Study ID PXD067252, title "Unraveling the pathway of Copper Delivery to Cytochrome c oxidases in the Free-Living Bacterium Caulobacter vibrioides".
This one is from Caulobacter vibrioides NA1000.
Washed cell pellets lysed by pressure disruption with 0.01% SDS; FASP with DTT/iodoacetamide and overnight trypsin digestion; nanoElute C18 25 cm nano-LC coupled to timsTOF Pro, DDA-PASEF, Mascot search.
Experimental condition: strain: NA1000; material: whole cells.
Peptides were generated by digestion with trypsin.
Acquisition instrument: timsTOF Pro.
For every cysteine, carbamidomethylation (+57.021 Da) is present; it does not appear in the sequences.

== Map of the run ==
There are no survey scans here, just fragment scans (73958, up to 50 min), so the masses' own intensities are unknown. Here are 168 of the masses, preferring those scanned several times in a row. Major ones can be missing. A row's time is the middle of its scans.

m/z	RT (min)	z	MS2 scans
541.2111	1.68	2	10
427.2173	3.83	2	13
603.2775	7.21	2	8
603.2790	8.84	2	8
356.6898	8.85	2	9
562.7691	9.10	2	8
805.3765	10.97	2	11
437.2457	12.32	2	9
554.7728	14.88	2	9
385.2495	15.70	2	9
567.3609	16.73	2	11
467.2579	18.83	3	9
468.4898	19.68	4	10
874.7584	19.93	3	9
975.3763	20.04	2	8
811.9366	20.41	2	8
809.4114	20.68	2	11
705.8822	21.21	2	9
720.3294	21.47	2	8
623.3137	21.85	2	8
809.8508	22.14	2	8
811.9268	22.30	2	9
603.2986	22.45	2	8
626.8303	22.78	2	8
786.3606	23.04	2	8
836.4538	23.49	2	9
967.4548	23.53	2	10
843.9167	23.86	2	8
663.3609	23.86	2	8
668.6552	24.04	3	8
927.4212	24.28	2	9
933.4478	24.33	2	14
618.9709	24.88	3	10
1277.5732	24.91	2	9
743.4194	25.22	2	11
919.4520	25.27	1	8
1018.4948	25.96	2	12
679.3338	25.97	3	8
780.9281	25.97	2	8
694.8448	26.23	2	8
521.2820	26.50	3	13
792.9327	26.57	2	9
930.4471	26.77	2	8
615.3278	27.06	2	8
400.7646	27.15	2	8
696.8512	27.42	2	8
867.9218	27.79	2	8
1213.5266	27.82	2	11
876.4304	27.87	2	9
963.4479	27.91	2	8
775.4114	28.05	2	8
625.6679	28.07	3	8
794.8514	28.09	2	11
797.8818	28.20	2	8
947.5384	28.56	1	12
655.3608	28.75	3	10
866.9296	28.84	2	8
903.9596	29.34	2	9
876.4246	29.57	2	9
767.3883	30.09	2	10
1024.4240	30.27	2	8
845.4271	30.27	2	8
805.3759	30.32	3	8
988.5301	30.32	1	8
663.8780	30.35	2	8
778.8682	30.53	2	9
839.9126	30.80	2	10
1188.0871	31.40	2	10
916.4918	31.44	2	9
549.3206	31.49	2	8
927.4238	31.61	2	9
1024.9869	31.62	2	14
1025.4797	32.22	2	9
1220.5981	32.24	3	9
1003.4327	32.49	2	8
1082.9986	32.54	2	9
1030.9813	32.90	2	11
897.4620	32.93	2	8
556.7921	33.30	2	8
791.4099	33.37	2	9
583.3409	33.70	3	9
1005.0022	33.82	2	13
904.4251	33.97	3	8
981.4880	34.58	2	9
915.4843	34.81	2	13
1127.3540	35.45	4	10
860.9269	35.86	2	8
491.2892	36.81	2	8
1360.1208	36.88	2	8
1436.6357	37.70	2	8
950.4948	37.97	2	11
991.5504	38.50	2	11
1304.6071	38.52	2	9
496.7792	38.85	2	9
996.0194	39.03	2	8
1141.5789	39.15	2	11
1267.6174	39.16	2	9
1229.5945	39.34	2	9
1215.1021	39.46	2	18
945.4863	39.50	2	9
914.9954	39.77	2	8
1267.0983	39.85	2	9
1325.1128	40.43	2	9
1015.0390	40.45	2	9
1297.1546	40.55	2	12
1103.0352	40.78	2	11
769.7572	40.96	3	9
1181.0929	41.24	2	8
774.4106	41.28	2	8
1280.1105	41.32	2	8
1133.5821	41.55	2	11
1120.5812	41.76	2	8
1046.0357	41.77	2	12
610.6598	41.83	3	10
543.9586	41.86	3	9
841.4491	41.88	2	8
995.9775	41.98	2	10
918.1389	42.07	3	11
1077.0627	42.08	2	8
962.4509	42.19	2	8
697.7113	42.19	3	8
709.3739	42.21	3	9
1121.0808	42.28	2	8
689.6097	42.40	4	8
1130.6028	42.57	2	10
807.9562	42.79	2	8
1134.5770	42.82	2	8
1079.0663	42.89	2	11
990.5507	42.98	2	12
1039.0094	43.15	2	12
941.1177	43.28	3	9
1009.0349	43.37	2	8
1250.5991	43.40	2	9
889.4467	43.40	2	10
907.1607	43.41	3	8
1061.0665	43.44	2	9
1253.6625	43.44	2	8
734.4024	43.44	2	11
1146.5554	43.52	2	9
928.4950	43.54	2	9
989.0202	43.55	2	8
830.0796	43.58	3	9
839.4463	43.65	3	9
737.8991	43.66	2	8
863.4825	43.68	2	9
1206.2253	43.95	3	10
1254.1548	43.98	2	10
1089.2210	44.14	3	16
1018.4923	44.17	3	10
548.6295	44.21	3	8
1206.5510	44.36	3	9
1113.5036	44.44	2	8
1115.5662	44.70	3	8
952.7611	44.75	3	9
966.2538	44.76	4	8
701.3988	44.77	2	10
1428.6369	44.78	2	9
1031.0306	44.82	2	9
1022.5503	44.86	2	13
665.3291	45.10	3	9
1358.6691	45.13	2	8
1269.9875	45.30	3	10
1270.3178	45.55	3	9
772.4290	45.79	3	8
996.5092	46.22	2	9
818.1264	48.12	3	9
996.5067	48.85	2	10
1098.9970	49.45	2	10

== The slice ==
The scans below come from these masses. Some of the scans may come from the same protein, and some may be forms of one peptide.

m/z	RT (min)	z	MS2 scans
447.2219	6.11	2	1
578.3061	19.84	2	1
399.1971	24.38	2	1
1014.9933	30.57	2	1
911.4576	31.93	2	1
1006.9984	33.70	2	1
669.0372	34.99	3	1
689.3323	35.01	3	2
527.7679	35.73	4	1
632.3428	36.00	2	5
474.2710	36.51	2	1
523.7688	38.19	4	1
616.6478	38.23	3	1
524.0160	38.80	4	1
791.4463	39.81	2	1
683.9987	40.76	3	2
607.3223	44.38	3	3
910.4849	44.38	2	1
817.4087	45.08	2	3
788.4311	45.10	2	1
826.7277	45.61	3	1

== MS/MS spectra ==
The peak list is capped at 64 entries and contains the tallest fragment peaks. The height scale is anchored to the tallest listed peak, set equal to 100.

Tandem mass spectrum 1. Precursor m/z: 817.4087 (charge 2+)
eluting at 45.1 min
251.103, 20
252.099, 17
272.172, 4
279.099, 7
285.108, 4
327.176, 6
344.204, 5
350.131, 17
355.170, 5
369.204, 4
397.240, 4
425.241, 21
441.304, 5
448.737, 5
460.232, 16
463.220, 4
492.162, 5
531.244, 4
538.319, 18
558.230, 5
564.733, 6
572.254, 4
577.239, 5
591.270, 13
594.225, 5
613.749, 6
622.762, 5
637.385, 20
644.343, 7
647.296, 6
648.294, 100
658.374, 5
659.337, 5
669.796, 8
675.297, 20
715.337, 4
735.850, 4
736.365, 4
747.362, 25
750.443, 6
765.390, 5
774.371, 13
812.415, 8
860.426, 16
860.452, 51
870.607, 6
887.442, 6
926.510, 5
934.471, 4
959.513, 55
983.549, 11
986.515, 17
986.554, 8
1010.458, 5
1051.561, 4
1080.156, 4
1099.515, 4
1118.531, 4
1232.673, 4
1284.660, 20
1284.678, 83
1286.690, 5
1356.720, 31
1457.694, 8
Best match: DYAPDIVLVGMGMPR
Probability: 0.99
Also possible: nothing close
Fragment assignments:
| m/z | ion |
|---|---|
| 251.103 | a2 |
| 272.172 | y2 |
| 279.099 | b2 |
| 350.131 | b3 |
| 425.241 | int. PDIV |
| 460.232 | y4 |
| 538.319 | int. PDIVL |
| 591.270 | y5 |
| 648.294 | y6 |
| 675.297 | b6 |
| 747.362 | y7 |
| 774.371 | b7 |
| 860.452 | y8 |
| 887.442 | b8 |
| 959.513 | y9 |
| 986.515 | b9 |
| 1284.678 | y12 |

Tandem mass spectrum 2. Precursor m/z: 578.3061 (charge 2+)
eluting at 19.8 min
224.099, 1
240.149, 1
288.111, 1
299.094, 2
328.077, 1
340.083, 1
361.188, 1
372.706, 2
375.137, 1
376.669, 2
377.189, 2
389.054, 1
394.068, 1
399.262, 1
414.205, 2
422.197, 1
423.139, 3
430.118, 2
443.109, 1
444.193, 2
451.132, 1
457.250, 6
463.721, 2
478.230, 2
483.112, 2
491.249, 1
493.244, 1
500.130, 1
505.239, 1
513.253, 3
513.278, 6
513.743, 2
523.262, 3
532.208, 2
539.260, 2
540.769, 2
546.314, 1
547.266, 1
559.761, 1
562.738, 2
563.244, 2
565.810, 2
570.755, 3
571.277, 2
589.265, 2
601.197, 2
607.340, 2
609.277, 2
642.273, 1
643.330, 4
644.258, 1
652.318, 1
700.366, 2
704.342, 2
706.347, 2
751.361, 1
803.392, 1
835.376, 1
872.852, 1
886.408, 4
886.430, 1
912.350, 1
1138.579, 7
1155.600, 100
Best match: IRQDWPNAR
Probability: 0.90
Also possible: nothing close
Fragment assignments:
| m/z | ion |
|---|---|
| 457.250 | y4 |
| 491.249 | b8²⁺ |
| 513.253 | y8-NH3²⁺ |
| 513.278 | b4 |
| 643.330 | y5 |
| 886.408 | y7 |
| 1155.600 | p |

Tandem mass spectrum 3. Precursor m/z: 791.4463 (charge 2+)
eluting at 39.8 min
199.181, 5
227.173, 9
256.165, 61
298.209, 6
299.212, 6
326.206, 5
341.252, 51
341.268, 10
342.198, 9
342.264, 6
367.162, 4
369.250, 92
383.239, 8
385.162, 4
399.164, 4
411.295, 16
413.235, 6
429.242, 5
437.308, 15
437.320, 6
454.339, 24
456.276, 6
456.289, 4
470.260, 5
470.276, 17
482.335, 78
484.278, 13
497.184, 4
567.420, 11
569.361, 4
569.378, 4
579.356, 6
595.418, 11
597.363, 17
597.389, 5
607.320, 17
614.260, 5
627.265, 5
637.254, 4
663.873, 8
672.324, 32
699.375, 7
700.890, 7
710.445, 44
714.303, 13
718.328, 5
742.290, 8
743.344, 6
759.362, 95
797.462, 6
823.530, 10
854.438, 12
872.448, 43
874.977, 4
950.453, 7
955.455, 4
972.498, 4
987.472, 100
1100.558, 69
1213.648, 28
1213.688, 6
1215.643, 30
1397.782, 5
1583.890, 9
Best match: LAAILLDLSSDSHVK
Probability: 0.99
Also possible: nothing close
Fragment assignments:
| m/z | ion |
|---|---|
| 199.181 | int. IL-CO |
| 227.173 | int. IL |
| 256.165 | b3 |
| 341.252 | a4 |
| 369.250 | b4 |
| 383.239 | y3 |
| 411.295 | int. AILL |
| 454.339 | a5 |
| 470.276 | y4 |
| 482.335 | b5 |
| 567.420 | a6 |
| 595.418 | b6 |
| 607.320 | y11²⁺ |
| 663.873 | y12²⁺ |
| 672.324 | y6 |
| 710.445 | b7 |
| 759.362 | y7 |
| 823.530 | b8 |
| 854.438 | y8-H2O |
| 872.448 | y8 |
| 987.472 | y9 |
| 1100.558 | y10 |
| 1213.648 | y11 |

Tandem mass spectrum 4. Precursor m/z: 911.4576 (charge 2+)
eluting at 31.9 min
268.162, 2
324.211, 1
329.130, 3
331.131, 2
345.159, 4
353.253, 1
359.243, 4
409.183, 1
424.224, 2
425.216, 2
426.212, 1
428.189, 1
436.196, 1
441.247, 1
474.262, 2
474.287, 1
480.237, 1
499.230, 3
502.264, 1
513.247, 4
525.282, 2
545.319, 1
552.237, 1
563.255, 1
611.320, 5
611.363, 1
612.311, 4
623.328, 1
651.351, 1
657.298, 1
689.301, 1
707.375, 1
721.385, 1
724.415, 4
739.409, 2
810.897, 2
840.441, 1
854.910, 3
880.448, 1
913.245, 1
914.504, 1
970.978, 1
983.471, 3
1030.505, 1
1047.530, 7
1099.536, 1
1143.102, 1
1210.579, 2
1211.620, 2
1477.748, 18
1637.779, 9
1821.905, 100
Best match: IACPAVYHADLHDLAR
Probability: 0.99
Also possible: nothing close
Fragment assignments:
| m/z | ion |
|---|---|
| 268.162 | int. PAV |
| 345.159 | b3 |
| 359.243 | y3 |
| 474.262 | y4 |
| 513.247 | b5 |
| 611.320 | y5 |
| 612.311 | b6 |
| 707.375 | y6-NH3 |
| 724.415 | y6 |
| 810.897 | y14-NH3²⁺ |
| 854.910 | y15²⁺ |
| 983.471 | b9 |
| 1030.505 | y9-NH3 |
| 1047.530 | y9 |
| 1210.579 | y10 |
| 1477.748 | y13 |
| 1637.779 | y14 |
| 1821.905 | p |

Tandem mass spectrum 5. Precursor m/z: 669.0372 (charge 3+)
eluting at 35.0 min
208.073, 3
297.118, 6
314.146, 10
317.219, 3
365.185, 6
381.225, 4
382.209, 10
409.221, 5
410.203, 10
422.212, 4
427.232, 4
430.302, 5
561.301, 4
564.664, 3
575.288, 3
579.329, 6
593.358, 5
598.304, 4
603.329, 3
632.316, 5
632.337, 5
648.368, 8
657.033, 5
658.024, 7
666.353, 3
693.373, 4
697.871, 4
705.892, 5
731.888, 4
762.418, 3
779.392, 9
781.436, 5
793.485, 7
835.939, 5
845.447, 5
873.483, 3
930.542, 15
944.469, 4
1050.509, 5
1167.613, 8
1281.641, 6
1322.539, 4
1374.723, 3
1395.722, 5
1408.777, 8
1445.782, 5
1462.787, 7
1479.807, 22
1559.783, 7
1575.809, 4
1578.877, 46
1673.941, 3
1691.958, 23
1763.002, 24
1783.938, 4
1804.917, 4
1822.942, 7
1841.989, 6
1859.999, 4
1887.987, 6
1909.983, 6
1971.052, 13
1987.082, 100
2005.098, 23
Best match: QNAIVANHNLHSLYLIGK
Probability: 0.99
Also possible: nothing close
Fragment assignments:
| m/z | ion |
|---|---|
| 297.118 | b3-NH3 |
| 314.146 | b3 |
| 317.219 | y3 |
| 409.221 | b4-H2O |
| 410.203 | b4-NH3 |
| 427.232 | b4 |
| 430.302 | y4 |
| 593.358 | y5 |
| 598.304 | b11-NH3²⁺ |
| 693.373 | b7-H2O |
| 697.871 | b13-H2O²⁺ |
| 731.888 | y13-NH3²⁺ |
| 779.392 | b14-H2O²⁺ |
| 781.436 | y14-NH3²⁺ |
| 793.485 | y7 |
| 835.939 | b15-H2O²⁺ |
| 873.483 | y16-NH3²⁺ |
| 930.542 | y8 |
| 944.469 | b9-H2O |
| 1281.641 | b12-H2O |
| 1395.722 | b13-NH3 |
| 1408.777 | y12 |
| 1462.787 | y13-NH3 |
| 1479.807 | y13 |
| 1575.809 | b14 |
| 1578.877 | y14 |
| 1673.941 | y15-H2O |
| 1691.958 | y15 |
| 1763.002 | y16 |
| 1841.989 | b17-NH3 |
| 1859.999 | y17-NH3 |
| 2005.098 | p |

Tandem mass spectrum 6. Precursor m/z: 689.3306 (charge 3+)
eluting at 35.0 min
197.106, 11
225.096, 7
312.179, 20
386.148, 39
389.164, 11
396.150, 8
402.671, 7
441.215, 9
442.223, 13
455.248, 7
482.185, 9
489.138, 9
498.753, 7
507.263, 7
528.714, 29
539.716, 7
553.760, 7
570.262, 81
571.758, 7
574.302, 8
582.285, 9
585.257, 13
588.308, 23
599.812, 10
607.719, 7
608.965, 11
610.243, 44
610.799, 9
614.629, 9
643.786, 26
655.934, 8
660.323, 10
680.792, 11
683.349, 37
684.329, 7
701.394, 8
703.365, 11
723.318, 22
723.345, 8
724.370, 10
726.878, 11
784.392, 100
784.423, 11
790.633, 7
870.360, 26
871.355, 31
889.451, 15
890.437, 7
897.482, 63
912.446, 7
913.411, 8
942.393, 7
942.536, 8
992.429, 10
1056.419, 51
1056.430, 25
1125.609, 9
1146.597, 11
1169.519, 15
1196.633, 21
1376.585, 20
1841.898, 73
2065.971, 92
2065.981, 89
Best match: SHPCQIM[Oxidation]ADILTIEEHR
Probability: 0.99
Also possible: nothing close
Fragment assignments:
| m/z | ion |
|---|---|
| 197.106 | a2 |
| 225.096 | b2 |
| 312.179 | y2 |
| 386.148 | int. PCQ |
| 396.150 | int. EEH |
| 441.215 | y3 |
| 482.185 | b4 |
| 528.714 | b9²⁺ |
| 570.262 | y4 |
| 582.285 | y14³⁺ |
| 585.257 | b10²⁺ |
| 610.243 | b5 |
| 660.323 | y16³⁺ |
| 683.349 | y5 |
| 723.318 | b6 |
| 784.392 | y6 |
| 870.360 | b7 |
| 897.482 | y7 |
| 912.446 | y15-H2O²⁺ |
| 992.429 | b9-CH4SO |
| 1056.419 | b9 |
| 1125.609 | y9 |
| 1169.519 | b10 |
| 1196.633 | y10 |
| 1841.898 | y15 |
| 2065.981 | p |

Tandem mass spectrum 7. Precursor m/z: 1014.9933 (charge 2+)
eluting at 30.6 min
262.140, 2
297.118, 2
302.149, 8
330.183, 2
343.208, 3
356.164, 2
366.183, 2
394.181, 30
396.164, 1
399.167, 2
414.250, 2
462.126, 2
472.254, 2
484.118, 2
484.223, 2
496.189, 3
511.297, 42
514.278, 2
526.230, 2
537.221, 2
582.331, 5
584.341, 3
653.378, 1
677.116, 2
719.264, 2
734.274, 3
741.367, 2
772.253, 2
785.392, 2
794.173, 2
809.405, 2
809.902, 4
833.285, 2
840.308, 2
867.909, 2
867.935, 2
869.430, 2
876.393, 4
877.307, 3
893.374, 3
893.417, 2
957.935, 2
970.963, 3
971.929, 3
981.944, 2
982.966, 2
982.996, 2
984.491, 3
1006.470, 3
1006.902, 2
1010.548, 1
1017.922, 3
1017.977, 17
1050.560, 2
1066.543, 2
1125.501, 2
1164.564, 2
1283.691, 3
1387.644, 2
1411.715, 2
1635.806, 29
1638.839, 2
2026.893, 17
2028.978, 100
Best match: M[Oxidation]FVPQEQSGLNEAAPAAPR
Probability: 0.99
Also possible: nothing close
Fragment assignments:
| m/z | ion |
|---|---|
| 330.183 | b3-CH4SO |
| 343.208 | y3 |
| 366.183 | a3 |
| 394.181 | b3 |
| 414.250 | y4 |
| 472.254 | int. FVPQ |
| 511.297 | y5 |
| 582.331 | y6 |
| 653.378 | y7 |
| 809.405 | y16-H2O²⁺ |
| 809.902 | y16-NH3²⁺ |
| 867.935 | y17²⁺ |
| 876.393 | b7 |
| 982.996 | p-CH4SO²⁺ |
| 1006.470 | p-NH3²⁺ |
| 1066.543 | y11 |
| 1635.806 | y16 |
| 2028.978 | p |

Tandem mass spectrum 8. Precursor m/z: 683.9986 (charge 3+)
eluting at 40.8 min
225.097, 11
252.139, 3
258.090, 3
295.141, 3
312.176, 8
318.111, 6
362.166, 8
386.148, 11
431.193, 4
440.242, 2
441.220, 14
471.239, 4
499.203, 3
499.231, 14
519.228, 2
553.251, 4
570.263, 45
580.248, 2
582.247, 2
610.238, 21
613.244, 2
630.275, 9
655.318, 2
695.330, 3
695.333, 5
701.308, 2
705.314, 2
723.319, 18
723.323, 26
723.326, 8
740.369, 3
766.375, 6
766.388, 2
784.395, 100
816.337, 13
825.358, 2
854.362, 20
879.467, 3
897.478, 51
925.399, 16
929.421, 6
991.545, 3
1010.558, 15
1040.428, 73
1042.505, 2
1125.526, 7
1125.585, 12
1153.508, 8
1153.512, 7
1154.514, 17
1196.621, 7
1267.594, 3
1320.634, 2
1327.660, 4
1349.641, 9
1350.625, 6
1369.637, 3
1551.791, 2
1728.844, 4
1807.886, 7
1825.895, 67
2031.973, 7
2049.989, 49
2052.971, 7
Against scan 6, the neutral mass is about 16.00 Da lighter. The peaks in common include that scan's b6, y2, y3, y4, y6, y7, y9 and y10. Moved by the same mass: scan 6's b7 to 854.362, b9 to 1040.428, b10 to 1153.512, y15 to 1825.895.
Best match: SHPCQIMADILTIEEHR
Probability: 0.99
Also possible: nothing close
Fragment assignments:
| m/z | ion |
|---|---|
| 225.097 | b2 |
| 258.090 | int. PC |
| 312.176 | y2 |
| 318.111 | int. MAD |
| 362.166 | b6²⁺ |
| 386.148 | int. PCQ |
| 431.193 | int. IMAD |
| 440.242 | y7-H2O²⁺ |
| 441.220 | y3 |
| 499.231 | int. PCQI |
| 570.263 | y4 |
| 582.247 | a5 |
| 610.238 | b5 |
| 630.275 | int. PCQIM |
| 695.330 | a6 |
| 701.308 | int. PCQIMA |
| 705.314 | b6-H2O |
| 723.323 | b6 |
| 766.388 | y6-H2O |
| 784.395 | y6 |
| 854.362 | b7 |
| 879.467 | y7-H2O |
| 897.478 | y7 |
| 925.399 | b8 |
| 929.421 | b16-H2O²⁺ |
| 1010.558 | y8 |
| 1040.428 | b9 |
| 1125.585 | y9 |
| 1153.512 | b10 |
| 1196.621 | y10 |
| 1327.660 | y11 |
| 1349.641 | b12-H2O |
| 1350.625 | b12-NH3 |
| 1551.791 | y13-NH3 |
| 1728.844 | y14 |
| 1807.886 | y15-H2O |
| 1825.895 | y15 |
| 2049.989 | p |

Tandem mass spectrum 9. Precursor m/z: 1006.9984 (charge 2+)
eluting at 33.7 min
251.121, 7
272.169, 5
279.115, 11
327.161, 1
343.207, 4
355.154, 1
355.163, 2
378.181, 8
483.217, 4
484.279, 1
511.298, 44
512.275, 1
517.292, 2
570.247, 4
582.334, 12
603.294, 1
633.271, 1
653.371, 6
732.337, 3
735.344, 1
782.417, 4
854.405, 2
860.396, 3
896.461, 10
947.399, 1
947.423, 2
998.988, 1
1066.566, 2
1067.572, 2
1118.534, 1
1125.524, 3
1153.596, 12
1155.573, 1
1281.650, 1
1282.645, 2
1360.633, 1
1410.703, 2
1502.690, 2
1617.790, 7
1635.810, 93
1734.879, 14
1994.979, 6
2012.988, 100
Compared with scan 7, this peptide measures about 15.99 Da lighter. The peaks in common include that scan's y3, y5, y6, y7, y11 and y16. Shifted by that mass: that scan's b3 to 378.181, b7 to 860.396.
Best match: MFVPQEQSGLNEAAPAAPR
Probability: 0.99
Also possible: nothing close
Fragment assignments:
| m/z | ion |
|---|---|
| 251.121 | a2 |
| 272.169 | y2 |
| 279.115 | b2 |
| 343.207 | y3 |
| 355.163 | int. PQE |
| 378.181 | b3 |
| 483.217 | int. PQEQ |
| 511.298 | y5 |
| 570.247 | int. PQEQS |
| 582.334 | y6 |
| 603.294 | b5 |
| 653.371 | y7 |
| 732.337 | b6 |
| 782.417 | y8 |
| 860.396 | b7 |
| 896.461 | y9 |
| 947.423 | b8 |
| 1066.566 | y11 |
| 1067.572 | y11+i |
| 1153.596 | y12 |
| 1281.650 | y13 |
| 1360.633 | b12 |
| 1410.703 | y14 |
| 1502.690 | b14 |
| 1617.790 | y16-H2O |
| 1635.810 | y16 |
| 1734.879 | y17 |
| 2012.988 | p |

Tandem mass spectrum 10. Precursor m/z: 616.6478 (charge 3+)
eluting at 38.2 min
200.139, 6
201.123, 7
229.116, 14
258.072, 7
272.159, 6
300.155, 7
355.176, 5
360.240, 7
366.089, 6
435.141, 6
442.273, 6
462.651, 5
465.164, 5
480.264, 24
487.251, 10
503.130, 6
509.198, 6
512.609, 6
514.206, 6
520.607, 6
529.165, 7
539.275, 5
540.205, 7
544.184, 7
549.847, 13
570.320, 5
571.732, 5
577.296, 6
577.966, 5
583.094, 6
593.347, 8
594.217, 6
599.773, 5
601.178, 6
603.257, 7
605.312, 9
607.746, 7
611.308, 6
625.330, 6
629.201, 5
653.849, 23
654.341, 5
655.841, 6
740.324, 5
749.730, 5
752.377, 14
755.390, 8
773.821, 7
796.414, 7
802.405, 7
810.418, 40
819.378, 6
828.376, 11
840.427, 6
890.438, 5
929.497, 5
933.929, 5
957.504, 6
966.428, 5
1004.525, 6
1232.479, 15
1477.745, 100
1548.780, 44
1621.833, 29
Best match: DLAAGNGVFLHCLPAHR
Probability: 0.99
Also possible: nothing close
Fragment assignments:
| m/z | ion |
|---|---|
| 201.123 | a2 |
| 229.116 | b2 |
| 272.159 | a3 |
| 300.155 | b3 |
| 480.264 | y4 |
| 539.275 | b11-H2O²⁺ |
| 593.347 | y5 |
| 625.330 | y10²⁺ |
| 653.849 | y11²⁺ |
| 810.418 | y15²⁺ |
| 828.376 | b9-NH3 |
| 890.438 | y7 |
| 1477.745 | y13 |
| 1548.780 | y14 |

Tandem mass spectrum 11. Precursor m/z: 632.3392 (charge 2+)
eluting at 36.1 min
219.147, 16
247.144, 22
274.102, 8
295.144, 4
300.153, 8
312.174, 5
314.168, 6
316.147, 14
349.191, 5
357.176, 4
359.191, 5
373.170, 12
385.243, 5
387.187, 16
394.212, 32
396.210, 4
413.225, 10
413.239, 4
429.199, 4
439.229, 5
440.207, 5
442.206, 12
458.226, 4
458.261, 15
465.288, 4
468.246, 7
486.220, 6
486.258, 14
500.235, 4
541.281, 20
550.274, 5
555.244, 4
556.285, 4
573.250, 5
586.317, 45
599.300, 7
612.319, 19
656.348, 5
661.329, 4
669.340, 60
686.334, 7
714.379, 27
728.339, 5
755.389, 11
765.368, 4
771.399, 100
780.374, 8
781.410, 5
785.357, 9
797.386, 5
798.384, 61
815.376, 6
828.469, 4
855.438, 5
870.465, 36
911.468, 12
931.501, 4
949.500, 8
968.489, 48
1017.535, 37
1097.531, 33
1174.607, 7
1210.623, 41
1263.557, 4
Best match: VFFVGGAPGVGEK
Probability: 0.99
Also possible: nothing close
Fragment assignments:
| m/z | ion |
|---|---|
| 219.147 | a2 |
| 247.144 | b2 |
| 316.147 | y3-NH3 |
| 394.212 | b3 |
| 586.317 | y6 |
| 714.379 | y8 |
| 771.399 | y9 |
| 870.465 | y10 |
| 931.501 | b10 |
| 1017.535 | y11 |
Probably co-isolated: LSDAVAELEGIEGAQTHR [z=3] - b4 387.187, y3 413.225, b5 486.258, y4 541.281, y5 612.319, y6 669.340, b7 686.334, y7 798.384, y8 911.468, y9 968.489, y10 1097.531, y11 1210.623

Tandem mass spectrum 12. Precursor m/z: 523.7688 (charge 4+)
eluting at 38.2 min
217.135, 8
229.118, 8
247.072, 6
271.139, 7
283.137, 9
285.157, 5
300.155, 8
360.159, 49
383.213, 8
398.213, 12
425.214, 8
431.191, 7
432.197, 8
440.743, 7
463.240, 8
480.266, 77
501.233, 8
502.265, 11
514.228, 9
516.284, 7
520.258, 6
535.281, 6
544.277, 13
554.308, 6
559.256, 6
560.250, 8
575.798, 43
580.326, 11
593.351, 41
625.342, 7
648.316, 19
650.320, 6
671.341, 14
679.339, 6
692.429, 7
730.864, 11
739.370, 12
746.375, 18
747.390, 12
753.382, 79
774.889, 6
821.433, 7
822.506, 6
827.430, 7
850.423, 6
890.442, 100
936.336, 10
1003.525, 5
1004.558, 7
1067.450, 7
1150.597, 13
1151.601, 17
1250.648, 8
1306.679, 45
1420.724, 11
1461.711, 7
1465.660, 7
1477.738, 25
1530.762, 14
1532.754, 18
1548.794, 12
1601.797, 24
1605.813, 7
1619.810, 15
Relative to scan 10, the neutral mass is about 244.12 Da heavier. Shared peaks include that scan's y4, y5, y7, y10²⁺, y13 and y14. Shifted by that mass: scan 10's b3 to 544.277 (b5 here).
Best match: LMDLAAGNGVFLHCLPAHR
Probability: 0.99
Also possible: nothing close
Fragment assignments:
| m/z | ion |
|---|---|
| 217.135 | a2 |
| 229.118 | int. DL |
| 247.072 | int. MD |
| 271.139 | int. NGV |
| 300.155 | int. DLA |
| 360.159 | b3 |
| 383.213 | y3 |
| 431.191 | int. MDLA |
| 463.240 | y4-NH3 |
| 480.266 | y4 |
| 502.265 | y8²⁺ |
| 516.284 | a5 |
| 544.277 | b5 |
| 575.798 | y9²⁺ |
| 593.351 | y5 |
| 625.342 | y10²⁺ |
| 730.864 | y13-NH3²⁺ |
| 739.370 | y13²⁺ |
| 753.382 | y6 |
| 774.889 | y14²⁺ |
| 890.442 | y7 |
| 1003.525 | y8 |
| 1150.597 | y9 |
| 1151.601 | y9+i |
| 1306.679 | y11 |
| 1420.724 | y12 |
| 1477.738 | y13 |
| 1548.794 | y14 |
| 1619.810 | y15 |

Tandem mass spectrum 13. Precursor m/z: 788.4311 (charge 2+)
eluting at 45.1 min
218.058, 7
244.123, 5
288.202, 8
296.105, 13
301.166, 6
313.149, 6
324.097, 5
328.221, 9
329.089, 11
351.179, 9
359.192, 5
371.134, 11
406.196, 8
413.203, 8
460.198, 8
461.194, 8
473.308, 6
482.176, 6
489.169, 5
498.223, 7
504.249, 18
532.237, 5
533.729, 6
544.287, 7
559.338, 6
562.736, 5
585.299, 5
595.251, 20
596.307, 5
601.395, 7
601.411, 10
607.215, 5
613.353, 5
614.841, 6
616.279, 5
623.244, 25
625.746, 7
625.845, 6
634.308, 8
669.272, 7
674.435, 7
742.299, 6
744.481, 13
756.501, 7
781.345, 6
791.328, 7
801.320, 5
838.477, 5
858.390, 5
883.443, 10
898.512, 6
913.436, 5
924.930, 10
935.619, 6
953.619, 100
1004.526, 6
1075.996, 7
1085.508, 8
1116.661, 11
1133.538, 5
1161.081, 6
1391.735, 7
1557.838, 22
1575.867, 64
Best match: LEGCYPLAASLLLR
Probability: 0.90
Also possible: nothing close
Fragment assignments:
| m/z | ion |
|---|---|
| 288.202 | y2 |
| 595.251 | a5 |
| 601.411 | y5 |
| 623.244 | b5 |
| 935.619 | y9-H2O |
| 953.619 | y9 |
| 1116.661 | y10 |

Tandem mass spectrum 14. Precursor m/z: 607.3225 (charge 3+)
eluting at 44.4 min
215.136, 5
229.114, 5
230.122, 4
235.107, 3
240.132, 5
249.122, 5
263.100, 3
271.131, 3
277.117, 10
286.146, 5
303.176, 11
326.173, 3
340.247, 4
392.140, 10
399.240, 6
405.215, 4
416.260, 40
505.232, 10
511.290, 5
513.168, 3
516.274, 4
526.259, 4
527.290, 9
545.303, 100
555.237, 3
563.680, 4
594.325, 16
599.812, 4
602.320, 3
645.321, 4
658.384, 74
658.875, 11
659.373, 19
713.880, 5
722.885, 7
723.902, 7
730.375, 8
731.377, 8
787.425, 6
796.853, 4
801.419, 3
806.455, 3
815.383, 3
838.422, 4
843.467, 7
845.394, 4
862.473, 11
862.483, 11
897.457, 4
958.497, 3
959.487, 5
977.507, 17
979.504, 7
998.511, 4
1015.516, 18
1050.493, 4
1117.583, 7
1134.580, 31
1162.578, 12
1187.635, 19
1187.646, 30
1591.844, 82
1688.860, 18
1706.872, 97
Best match: IDFEKPLDGFLELQR
Probability: 0.99
Also possible: nothing close
Fragment assignments:
| m/z | ion |
|---|---|
| 249.122 | int. FE-CO |
| 277.117 | int. FE |
| 286.146 | y2-NH3 |
| 303.176 | y2 |
| 326.173 | int. PLD |
| 399.240 | y3-NH3 |
| 405.215 | int. FEK |
| 416.260 | y3 |
| 505.232 | b4 |
| 527.290 | y4-H2O |
| 545.303 | y4 |
| 594.325 | y10²⁺ |
| 658.384 | y5 |
| 713.880 | y12-H2O²⁺ |
| 722.885 | y12²⁺ |
| 730.375 | b6 |
| 787.425 | y13-H2O²⁺ |
| 843.467 | b7 |
| 862.483 | y7 |
| 958.497 | b8 |
| 959.487 | y8-H2O |
| 977.507 | y8 |
| 1015.516 | b9 |
| 1134.580 | a10 |
| 1162.578 | b10 |
| 1187.646 | y10 |
| 1591.844 | y13 |
| 1688.860 | y14-H2O |
| 1706.872 | y14 |

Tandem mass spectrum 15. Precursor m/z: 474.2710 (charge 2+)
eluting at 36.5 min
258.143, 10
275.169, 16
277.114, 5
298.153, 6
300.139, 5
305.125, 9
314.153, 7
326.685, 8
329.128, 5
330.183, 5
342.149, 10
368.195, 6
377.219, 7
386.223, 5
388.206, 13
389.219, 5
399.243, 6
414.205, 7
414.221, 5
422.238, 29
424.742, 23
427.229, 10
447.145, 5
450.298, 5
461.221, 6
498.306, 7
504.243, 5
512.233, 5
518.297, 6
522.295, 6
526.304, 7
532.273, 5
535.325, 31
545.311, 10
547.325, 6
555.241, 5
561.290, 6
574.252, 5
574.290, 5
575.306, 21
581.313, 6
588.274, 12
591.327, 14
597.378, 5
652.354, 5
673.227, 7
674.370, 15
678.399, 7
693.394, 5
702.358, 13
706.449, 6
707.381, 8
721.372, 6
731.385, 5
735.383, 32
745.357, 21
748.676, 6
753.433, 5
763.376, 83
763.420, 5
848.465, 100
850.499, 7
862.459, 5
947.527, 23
Best match: VLS[Dehydrated]MIFQK
Probability: 0.85
Also possible: another sequence or form (prob. 0.15)
Fragment assignments:
| m/z | ion |
|---|---|
| 258.143 | y2-NH3 |
| 275.169 | y2 |
| 314.153 | int. LS[Dehydrated]M |
| 368.195 | y6²⁺ |
| 389.219 | int. IFQ |
| 422.238 | y3 |
| 424.742 | y7²⁺ |
| 461.221 | int. S[Dehydrated]MIF |
| 498.306 | a5 |
| 518.297 | y4-NH3 |
| 526.304 | b5 |
| 535.325 | y4 |
| 735.383 | y6 |
| 848.465 | y7 |

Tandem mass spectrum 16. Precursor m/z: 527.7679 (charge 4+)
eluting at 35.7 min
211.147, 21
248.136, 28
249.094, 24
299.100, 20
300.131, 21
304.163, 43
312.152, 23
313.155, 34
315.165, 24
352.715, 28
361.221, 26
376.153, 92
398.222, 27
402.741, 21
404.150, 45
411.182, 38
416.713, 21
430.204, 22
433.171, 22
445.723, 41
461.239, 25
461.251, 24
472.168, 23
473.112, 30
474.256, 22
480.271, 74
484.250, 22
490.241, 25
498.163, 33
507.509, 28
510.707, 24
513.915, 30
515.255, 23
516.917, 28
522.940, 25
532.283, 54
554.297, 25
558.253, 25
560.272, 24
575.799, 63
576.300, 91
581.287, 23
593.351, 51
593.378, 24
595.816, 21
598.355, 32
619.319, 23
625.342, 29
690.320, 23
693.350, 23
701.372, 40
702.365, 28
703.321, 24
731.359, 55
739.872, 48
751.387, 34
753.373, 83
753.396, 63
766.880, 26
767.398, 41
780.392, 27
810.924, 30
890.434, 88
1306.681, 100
Relative to scan 12, this peptide measures about 16.00 Da heavier. The peaks in common include that scan's y4, y5, y6, y7, y9²⁺, y10²⁺ and y11. Shifted by that mass: that scan's b3 to 376.153, b5 to 560.272.
Best match: LM[Oxidation]DLAAGNGVFLHCLPAHR
Probability: 0.99
Also possible: nothing close
Fragment assignments:
| m/z | ion |
|---|---|
| 300.131 | int. AGNG |
| 304.163 | int. GVF |
| 312.152 | b3-CH4SO |
| 376.153 | b3 |
| 411.182 | int. LHC |
| 445.723 | y7²⁺ |
| 480.271 | y4 |
| 560.272 | b5 |
| 575.799 | y9²⁺ |
| 593.351 | y5 |
| 625.342 | y10²⁺ |
| 753.373 | y6 |
| 890.434 | y7 |
| 1306.681 | y11 |

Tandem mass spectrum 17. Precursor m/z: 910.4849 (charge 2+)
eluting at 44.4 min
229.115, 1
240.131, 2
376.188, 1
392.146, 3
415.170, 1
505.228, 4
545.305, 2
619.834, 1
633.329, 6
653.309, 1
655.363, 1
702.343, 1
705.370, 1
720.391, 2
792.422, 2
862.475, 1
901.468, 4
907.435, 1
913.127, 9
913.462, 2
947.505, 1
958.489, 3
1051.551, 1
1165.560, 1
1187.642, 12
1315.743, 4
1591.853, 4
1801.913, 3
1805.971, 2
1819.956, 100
The same neutral mass as scan 14, at another charge and at about the same time. The peaks in common include that scan's b4, b8, y4, y7, y10 and y13.
Best match: IDFEKPLDGFLELQR
Probability: 0.90
Also possible: nothing close
Fragment assignments:
| m/z | ion |
|---|---|
| 229.115 | b2 |
| 376.188 | b3 |
| 392.146 | int. DFE |
| 505.228 | b4 |
| 545.305 | y4 |
| 633.329 | b5 |
| 862.475 | y7 |
| 901.468 | p-H2O²⁺ |
| 958.489 | b8 |
| 1187.642 | y10 |
| 1315.743 | y11 |
| 1591.853 | y13 |
| 1819.956 | p |

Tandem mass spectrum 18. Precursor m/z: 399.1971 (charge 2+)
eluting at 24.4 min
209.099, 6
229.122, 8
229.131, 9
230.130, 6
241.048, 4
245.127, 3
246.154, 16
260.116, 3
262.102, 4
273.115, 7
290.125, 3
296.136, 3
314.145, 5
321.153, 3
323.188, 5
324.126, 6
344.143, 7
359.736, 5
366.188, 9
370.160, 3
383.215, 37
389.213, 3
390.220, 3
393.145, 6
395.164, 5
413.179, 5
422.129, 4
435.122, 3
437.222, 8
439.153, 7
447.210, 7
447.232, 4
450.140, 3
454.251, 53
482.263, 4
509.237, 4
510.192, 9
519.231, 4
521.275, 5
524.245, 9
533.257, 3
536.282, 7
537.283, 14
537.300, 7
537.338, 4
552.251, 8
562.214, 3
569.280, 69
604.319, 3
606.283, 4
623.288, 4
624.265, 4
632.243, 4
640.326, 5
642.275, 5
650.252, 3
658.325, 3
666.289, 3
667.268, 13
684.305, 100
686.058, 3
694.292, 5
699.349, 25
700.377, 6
Best match: LDDAHAR
Probability: 0.99
Also possible: nothing close
Fragment assignments:
| m/z | ion |
|---|---|
| 229.122 | b2 |
| 229.131 | y2-NH3 |
| 246.154 | y2 |
| 344.143 | b3 |
| 366.188 | y3-NH3 |
| 383.215 | y3 |
| 437.222 | y4-NH3 |
| 454.251 | y4 |
| 524.245 | a5 |
| 552.251 | b5 |
| 569.280 | y5 |
| 623.288 | b6 |
| 666.289 | y6-H2O |
| 667.268 | y6-NH3 |
| 684.305 | y6 |

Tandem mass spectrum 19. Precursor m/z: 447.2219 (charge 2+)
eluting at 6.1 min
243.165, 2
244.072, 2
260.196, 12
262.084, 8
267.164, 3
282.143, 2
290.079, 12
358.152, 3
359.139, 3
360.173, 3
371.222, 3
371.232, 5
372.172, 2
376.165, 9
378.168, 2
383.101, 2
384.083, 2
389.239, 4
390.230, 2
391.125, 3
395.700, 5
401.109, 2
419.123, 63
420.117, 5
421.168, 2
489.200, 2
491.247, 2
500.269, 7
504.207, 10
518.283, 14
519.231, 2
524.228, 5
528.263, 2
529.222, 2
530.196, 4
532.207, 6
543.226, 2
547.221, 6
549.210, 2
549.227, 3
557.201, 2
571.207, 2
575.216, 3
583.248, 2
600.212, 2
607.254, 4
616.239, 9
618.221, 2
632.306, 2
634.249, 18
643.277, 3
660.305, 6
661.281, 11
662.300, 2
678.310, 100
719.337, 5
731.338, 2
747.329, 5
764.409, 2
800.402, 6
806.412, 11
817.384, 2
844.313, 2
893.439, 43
Best match: SKCEEIK
Probability: 0.99
Also possible: nothing close
Fragment assignments:
| m/z | ion |
|---|---|
| 260.196 | y2 |
| 262.084 | int. CE-CO |
| 290.079 | int. CE |
| 358.152 | b3-H2O |
| 359.139 | b3-NH3 |
| 371.232 | y3-H2O |
| 376.165 | b3 |
| 389.239 | y3 |
| 401.109 | int. CEE-H2O |
| 419.123 | int. CEE |
| 500.269 | y4-H2O |
| 518.283 | y4 |
| 532.207 | int. CEEI |
| 547.221 | int. KCEE |
| 616.239 | b5-H2O |
| 634.249 | b5 |
| 660.305 | y5-H2O |
| 661.281 | y5-NH3 |
| 678.310 | y5 |
| 719.337 | a6 |
| 747.329 | b6 |
| 806.412 | y6 |
| 893.439 | p |

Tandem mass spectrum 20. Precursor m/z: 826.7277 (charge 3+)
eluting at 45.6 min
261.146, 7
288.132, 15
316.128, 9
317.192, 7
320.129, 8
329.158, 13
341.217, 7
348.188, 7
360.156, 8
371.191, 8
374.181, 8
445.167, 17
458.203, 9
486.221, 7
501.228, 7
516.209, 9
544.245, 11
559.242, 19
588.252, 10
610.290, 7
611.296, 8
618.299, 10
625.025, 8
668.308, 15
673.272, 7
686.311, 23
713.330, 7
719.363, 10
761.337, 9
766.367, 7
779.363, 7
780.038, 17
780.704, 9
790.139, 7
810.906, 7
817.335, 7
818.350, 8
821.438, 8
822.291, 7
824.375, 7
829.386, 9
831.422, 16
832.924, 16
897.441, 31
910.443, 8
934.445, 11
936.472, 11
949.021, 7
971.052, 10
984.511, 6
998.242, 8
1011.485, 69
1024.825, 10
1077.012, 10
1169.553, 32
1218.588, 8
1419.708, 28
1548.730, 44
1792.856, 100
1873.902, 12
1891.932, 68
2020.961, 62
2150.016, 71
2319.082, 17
Best match: AAWEEVMLEALEATGHHQEAQK
Probability: 0.90
Also possible: nothing close
Fragment assignments:
| m/z | ion |
|---|---|
| 288.132 | int. WE-CO |
| 316.128 | int. WE |
| 329.158 | b3 |
| 360.156 | int. EVM |
| 458.203 | b4 |
| 516.209 | int. AWEE |
| 618.299 | y11²⁺ |
| 668.308 | b6-H2O |
| 686.311 | b6 |
| 766.367 | y14-NH3²⁺ |
| 779.363 | y20³⁺ |
| 831.422 | y15²⁺ |
| 934.445 | y8 |
| 1419.708 | y13 |
| 1548.730 | y14 |
| 1792.856 | y16 |
| 1873.902 | y17-H2O |
| 1891.932 | y17 |
| 2020.961 | y18 |
| 2150.016 | y19 |
| 2319.082 | y20-NH3 |

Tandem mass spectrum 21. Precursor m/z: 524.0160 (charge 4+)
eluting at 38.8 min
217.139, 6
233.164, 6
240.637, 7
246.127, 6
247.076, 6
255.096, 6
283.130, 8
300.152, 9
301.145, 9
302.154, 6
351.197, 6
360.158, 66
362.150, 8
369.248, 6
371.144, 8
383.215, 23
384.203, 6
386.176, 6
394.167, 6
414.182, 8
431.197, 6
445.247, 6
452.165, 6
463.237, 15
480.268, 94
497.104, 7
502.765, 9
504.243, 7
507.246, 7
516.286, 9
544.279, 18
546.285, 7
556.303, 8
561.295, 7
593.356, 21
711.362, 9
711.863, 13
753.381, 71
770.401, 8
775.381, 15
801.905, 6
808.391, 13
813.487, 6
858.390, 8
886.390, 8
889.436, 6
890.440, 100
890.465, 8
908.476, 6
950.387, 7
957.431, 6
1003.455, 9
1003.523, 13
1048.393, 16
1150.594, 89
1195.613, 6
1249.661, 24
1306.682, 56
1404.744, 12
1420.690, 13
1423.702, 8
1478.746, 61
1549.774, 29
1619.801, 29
Compared with scan 12, this peptide measures about 0.99 Da heavier. Recurring here: that scan's y3, y4, y5, y6, y7, y8, y9 and y11. Moved by the same mass, divided by the ion's charge: scan 12's y14 to 1549.774, y14²⁺ to 775.381.
Best match: LMDLAAGN[Deamidated]GVFLHCLPAHR
Probability: 0.98
Also possible: nothing close
Fragment assignments:
| m/z | ion |
|---|---|
| 217.139 | a2 |
| 240.637 | y4²⁺ |
| 247.076 | int. MD |
| 300.152 | int. DLA |
| 360.158 | b3 |
| 383.215 | y3 |
| 384.203 | y9³⁺ |
| 431.197 | int. MDLA |
| 463.237 | y4-NH3 |
| 480.268 | y4 |
| 516.286 | a5 |
| 544.279 | b5 |
| 593.356 | y5 |
| 711.362 | y12²⁺ |
| 711.863 | y12²⁺+i |
| 753.381 | y6 |
| 775.381 | y14²⁺ |
| 890.440 | y7 |
| 1003.523 | y8 |
| 1150.594 | y9 |
| 1249.661 | y10 |
| 1306.682 | y11 |
| 1549.774 | y14 |

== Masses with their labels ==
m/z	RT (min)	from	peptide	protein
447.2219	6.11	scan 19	SKCEEIK	-
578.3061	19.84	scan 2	IRQDWPNAR	hfsJ
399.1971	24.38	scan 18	LDDAHAR	argF
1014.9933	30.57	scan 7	M[Oxidation]FVPQEQSGLNEAAPAAPR	hfsJ
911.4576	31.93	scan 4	IACPAVYHADLHDLAR	argF
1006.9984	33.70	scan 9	MFVPQEQSGLNEAAPAAPR	hfsJ
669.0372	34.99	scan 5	QNAIVANHNLHSLYLIGK	hfsJ
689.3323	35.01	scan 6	SHPCQIM[Oxidation]ADILTIEEHR	argF
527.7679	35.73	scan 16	LM[Oxidation]DLAAGNGVFLHCLPAHR	argF
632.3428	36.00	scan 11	VFFVGGAPGVGEK	hfsJ
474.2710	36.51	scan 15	VLS[Dehydrated]MIFQK	argF
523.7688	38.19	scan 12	LMDLAAGNGVFLHCLPAHR	argF
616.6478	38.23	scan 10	DLAAGNGVFLHCLPAHR	argF
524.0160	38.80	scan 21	LMDLAAGN[Deamidated]GVFLHCLPAHR	argF
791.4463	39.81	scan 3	LAAILLDLSSDSHVK	Ferritin-like domain protein (A0A0H3CAC8)
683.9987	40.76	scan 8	SHPCQIMADILTIEEHR	argF
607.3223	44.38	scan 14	IDFEKPLDGFLELQR	TetR-family transcriptional regulator (A0A0H3CAH4)
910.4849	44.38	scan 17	IDFEKPLDGFLELQR	TetR-family transcriptional regulator (A0A0H3CAH4)
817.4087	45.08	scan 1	DYAPDIVLVGMGMPR	hfsJ
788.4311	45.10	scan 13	LEGCYPLAASLLLR	Ferritin-like domain protein (A0A0H3CAC8)
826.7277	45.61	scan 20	AAWEEVMLEALEATGHHQEAQK	Ferritin-like domain protein (A0A0H3CAC8)

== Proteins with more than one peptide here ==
- Scans 1, 2, 5, 7, 9 and 11: 5 peptides of WecG/TagA-family glycosyltransferase HfsJ (hfsJ, A0A0H3C3R6). These scans cover residues 1-19, 59-76, 134-146, 151-159 and 185-199 of its 306 residues.
- Scans 3, 13 and 20: 3 peptides of Ferritin-like domain protein (CCNA_01806, A0A0H3CAC8). These scans cover residues 36-50, 296-317 and 403-416 of its 485 residues.
- Scans 4, 6, 8, 10, 12, 15, 16, 18 and 21: 6 peptides of Ornithine carbamoyltransferase (argF, Q9A653). These scans cover residues 22-28, 50-57, 136-152, 186-201 and 254-272 of its 311 residues.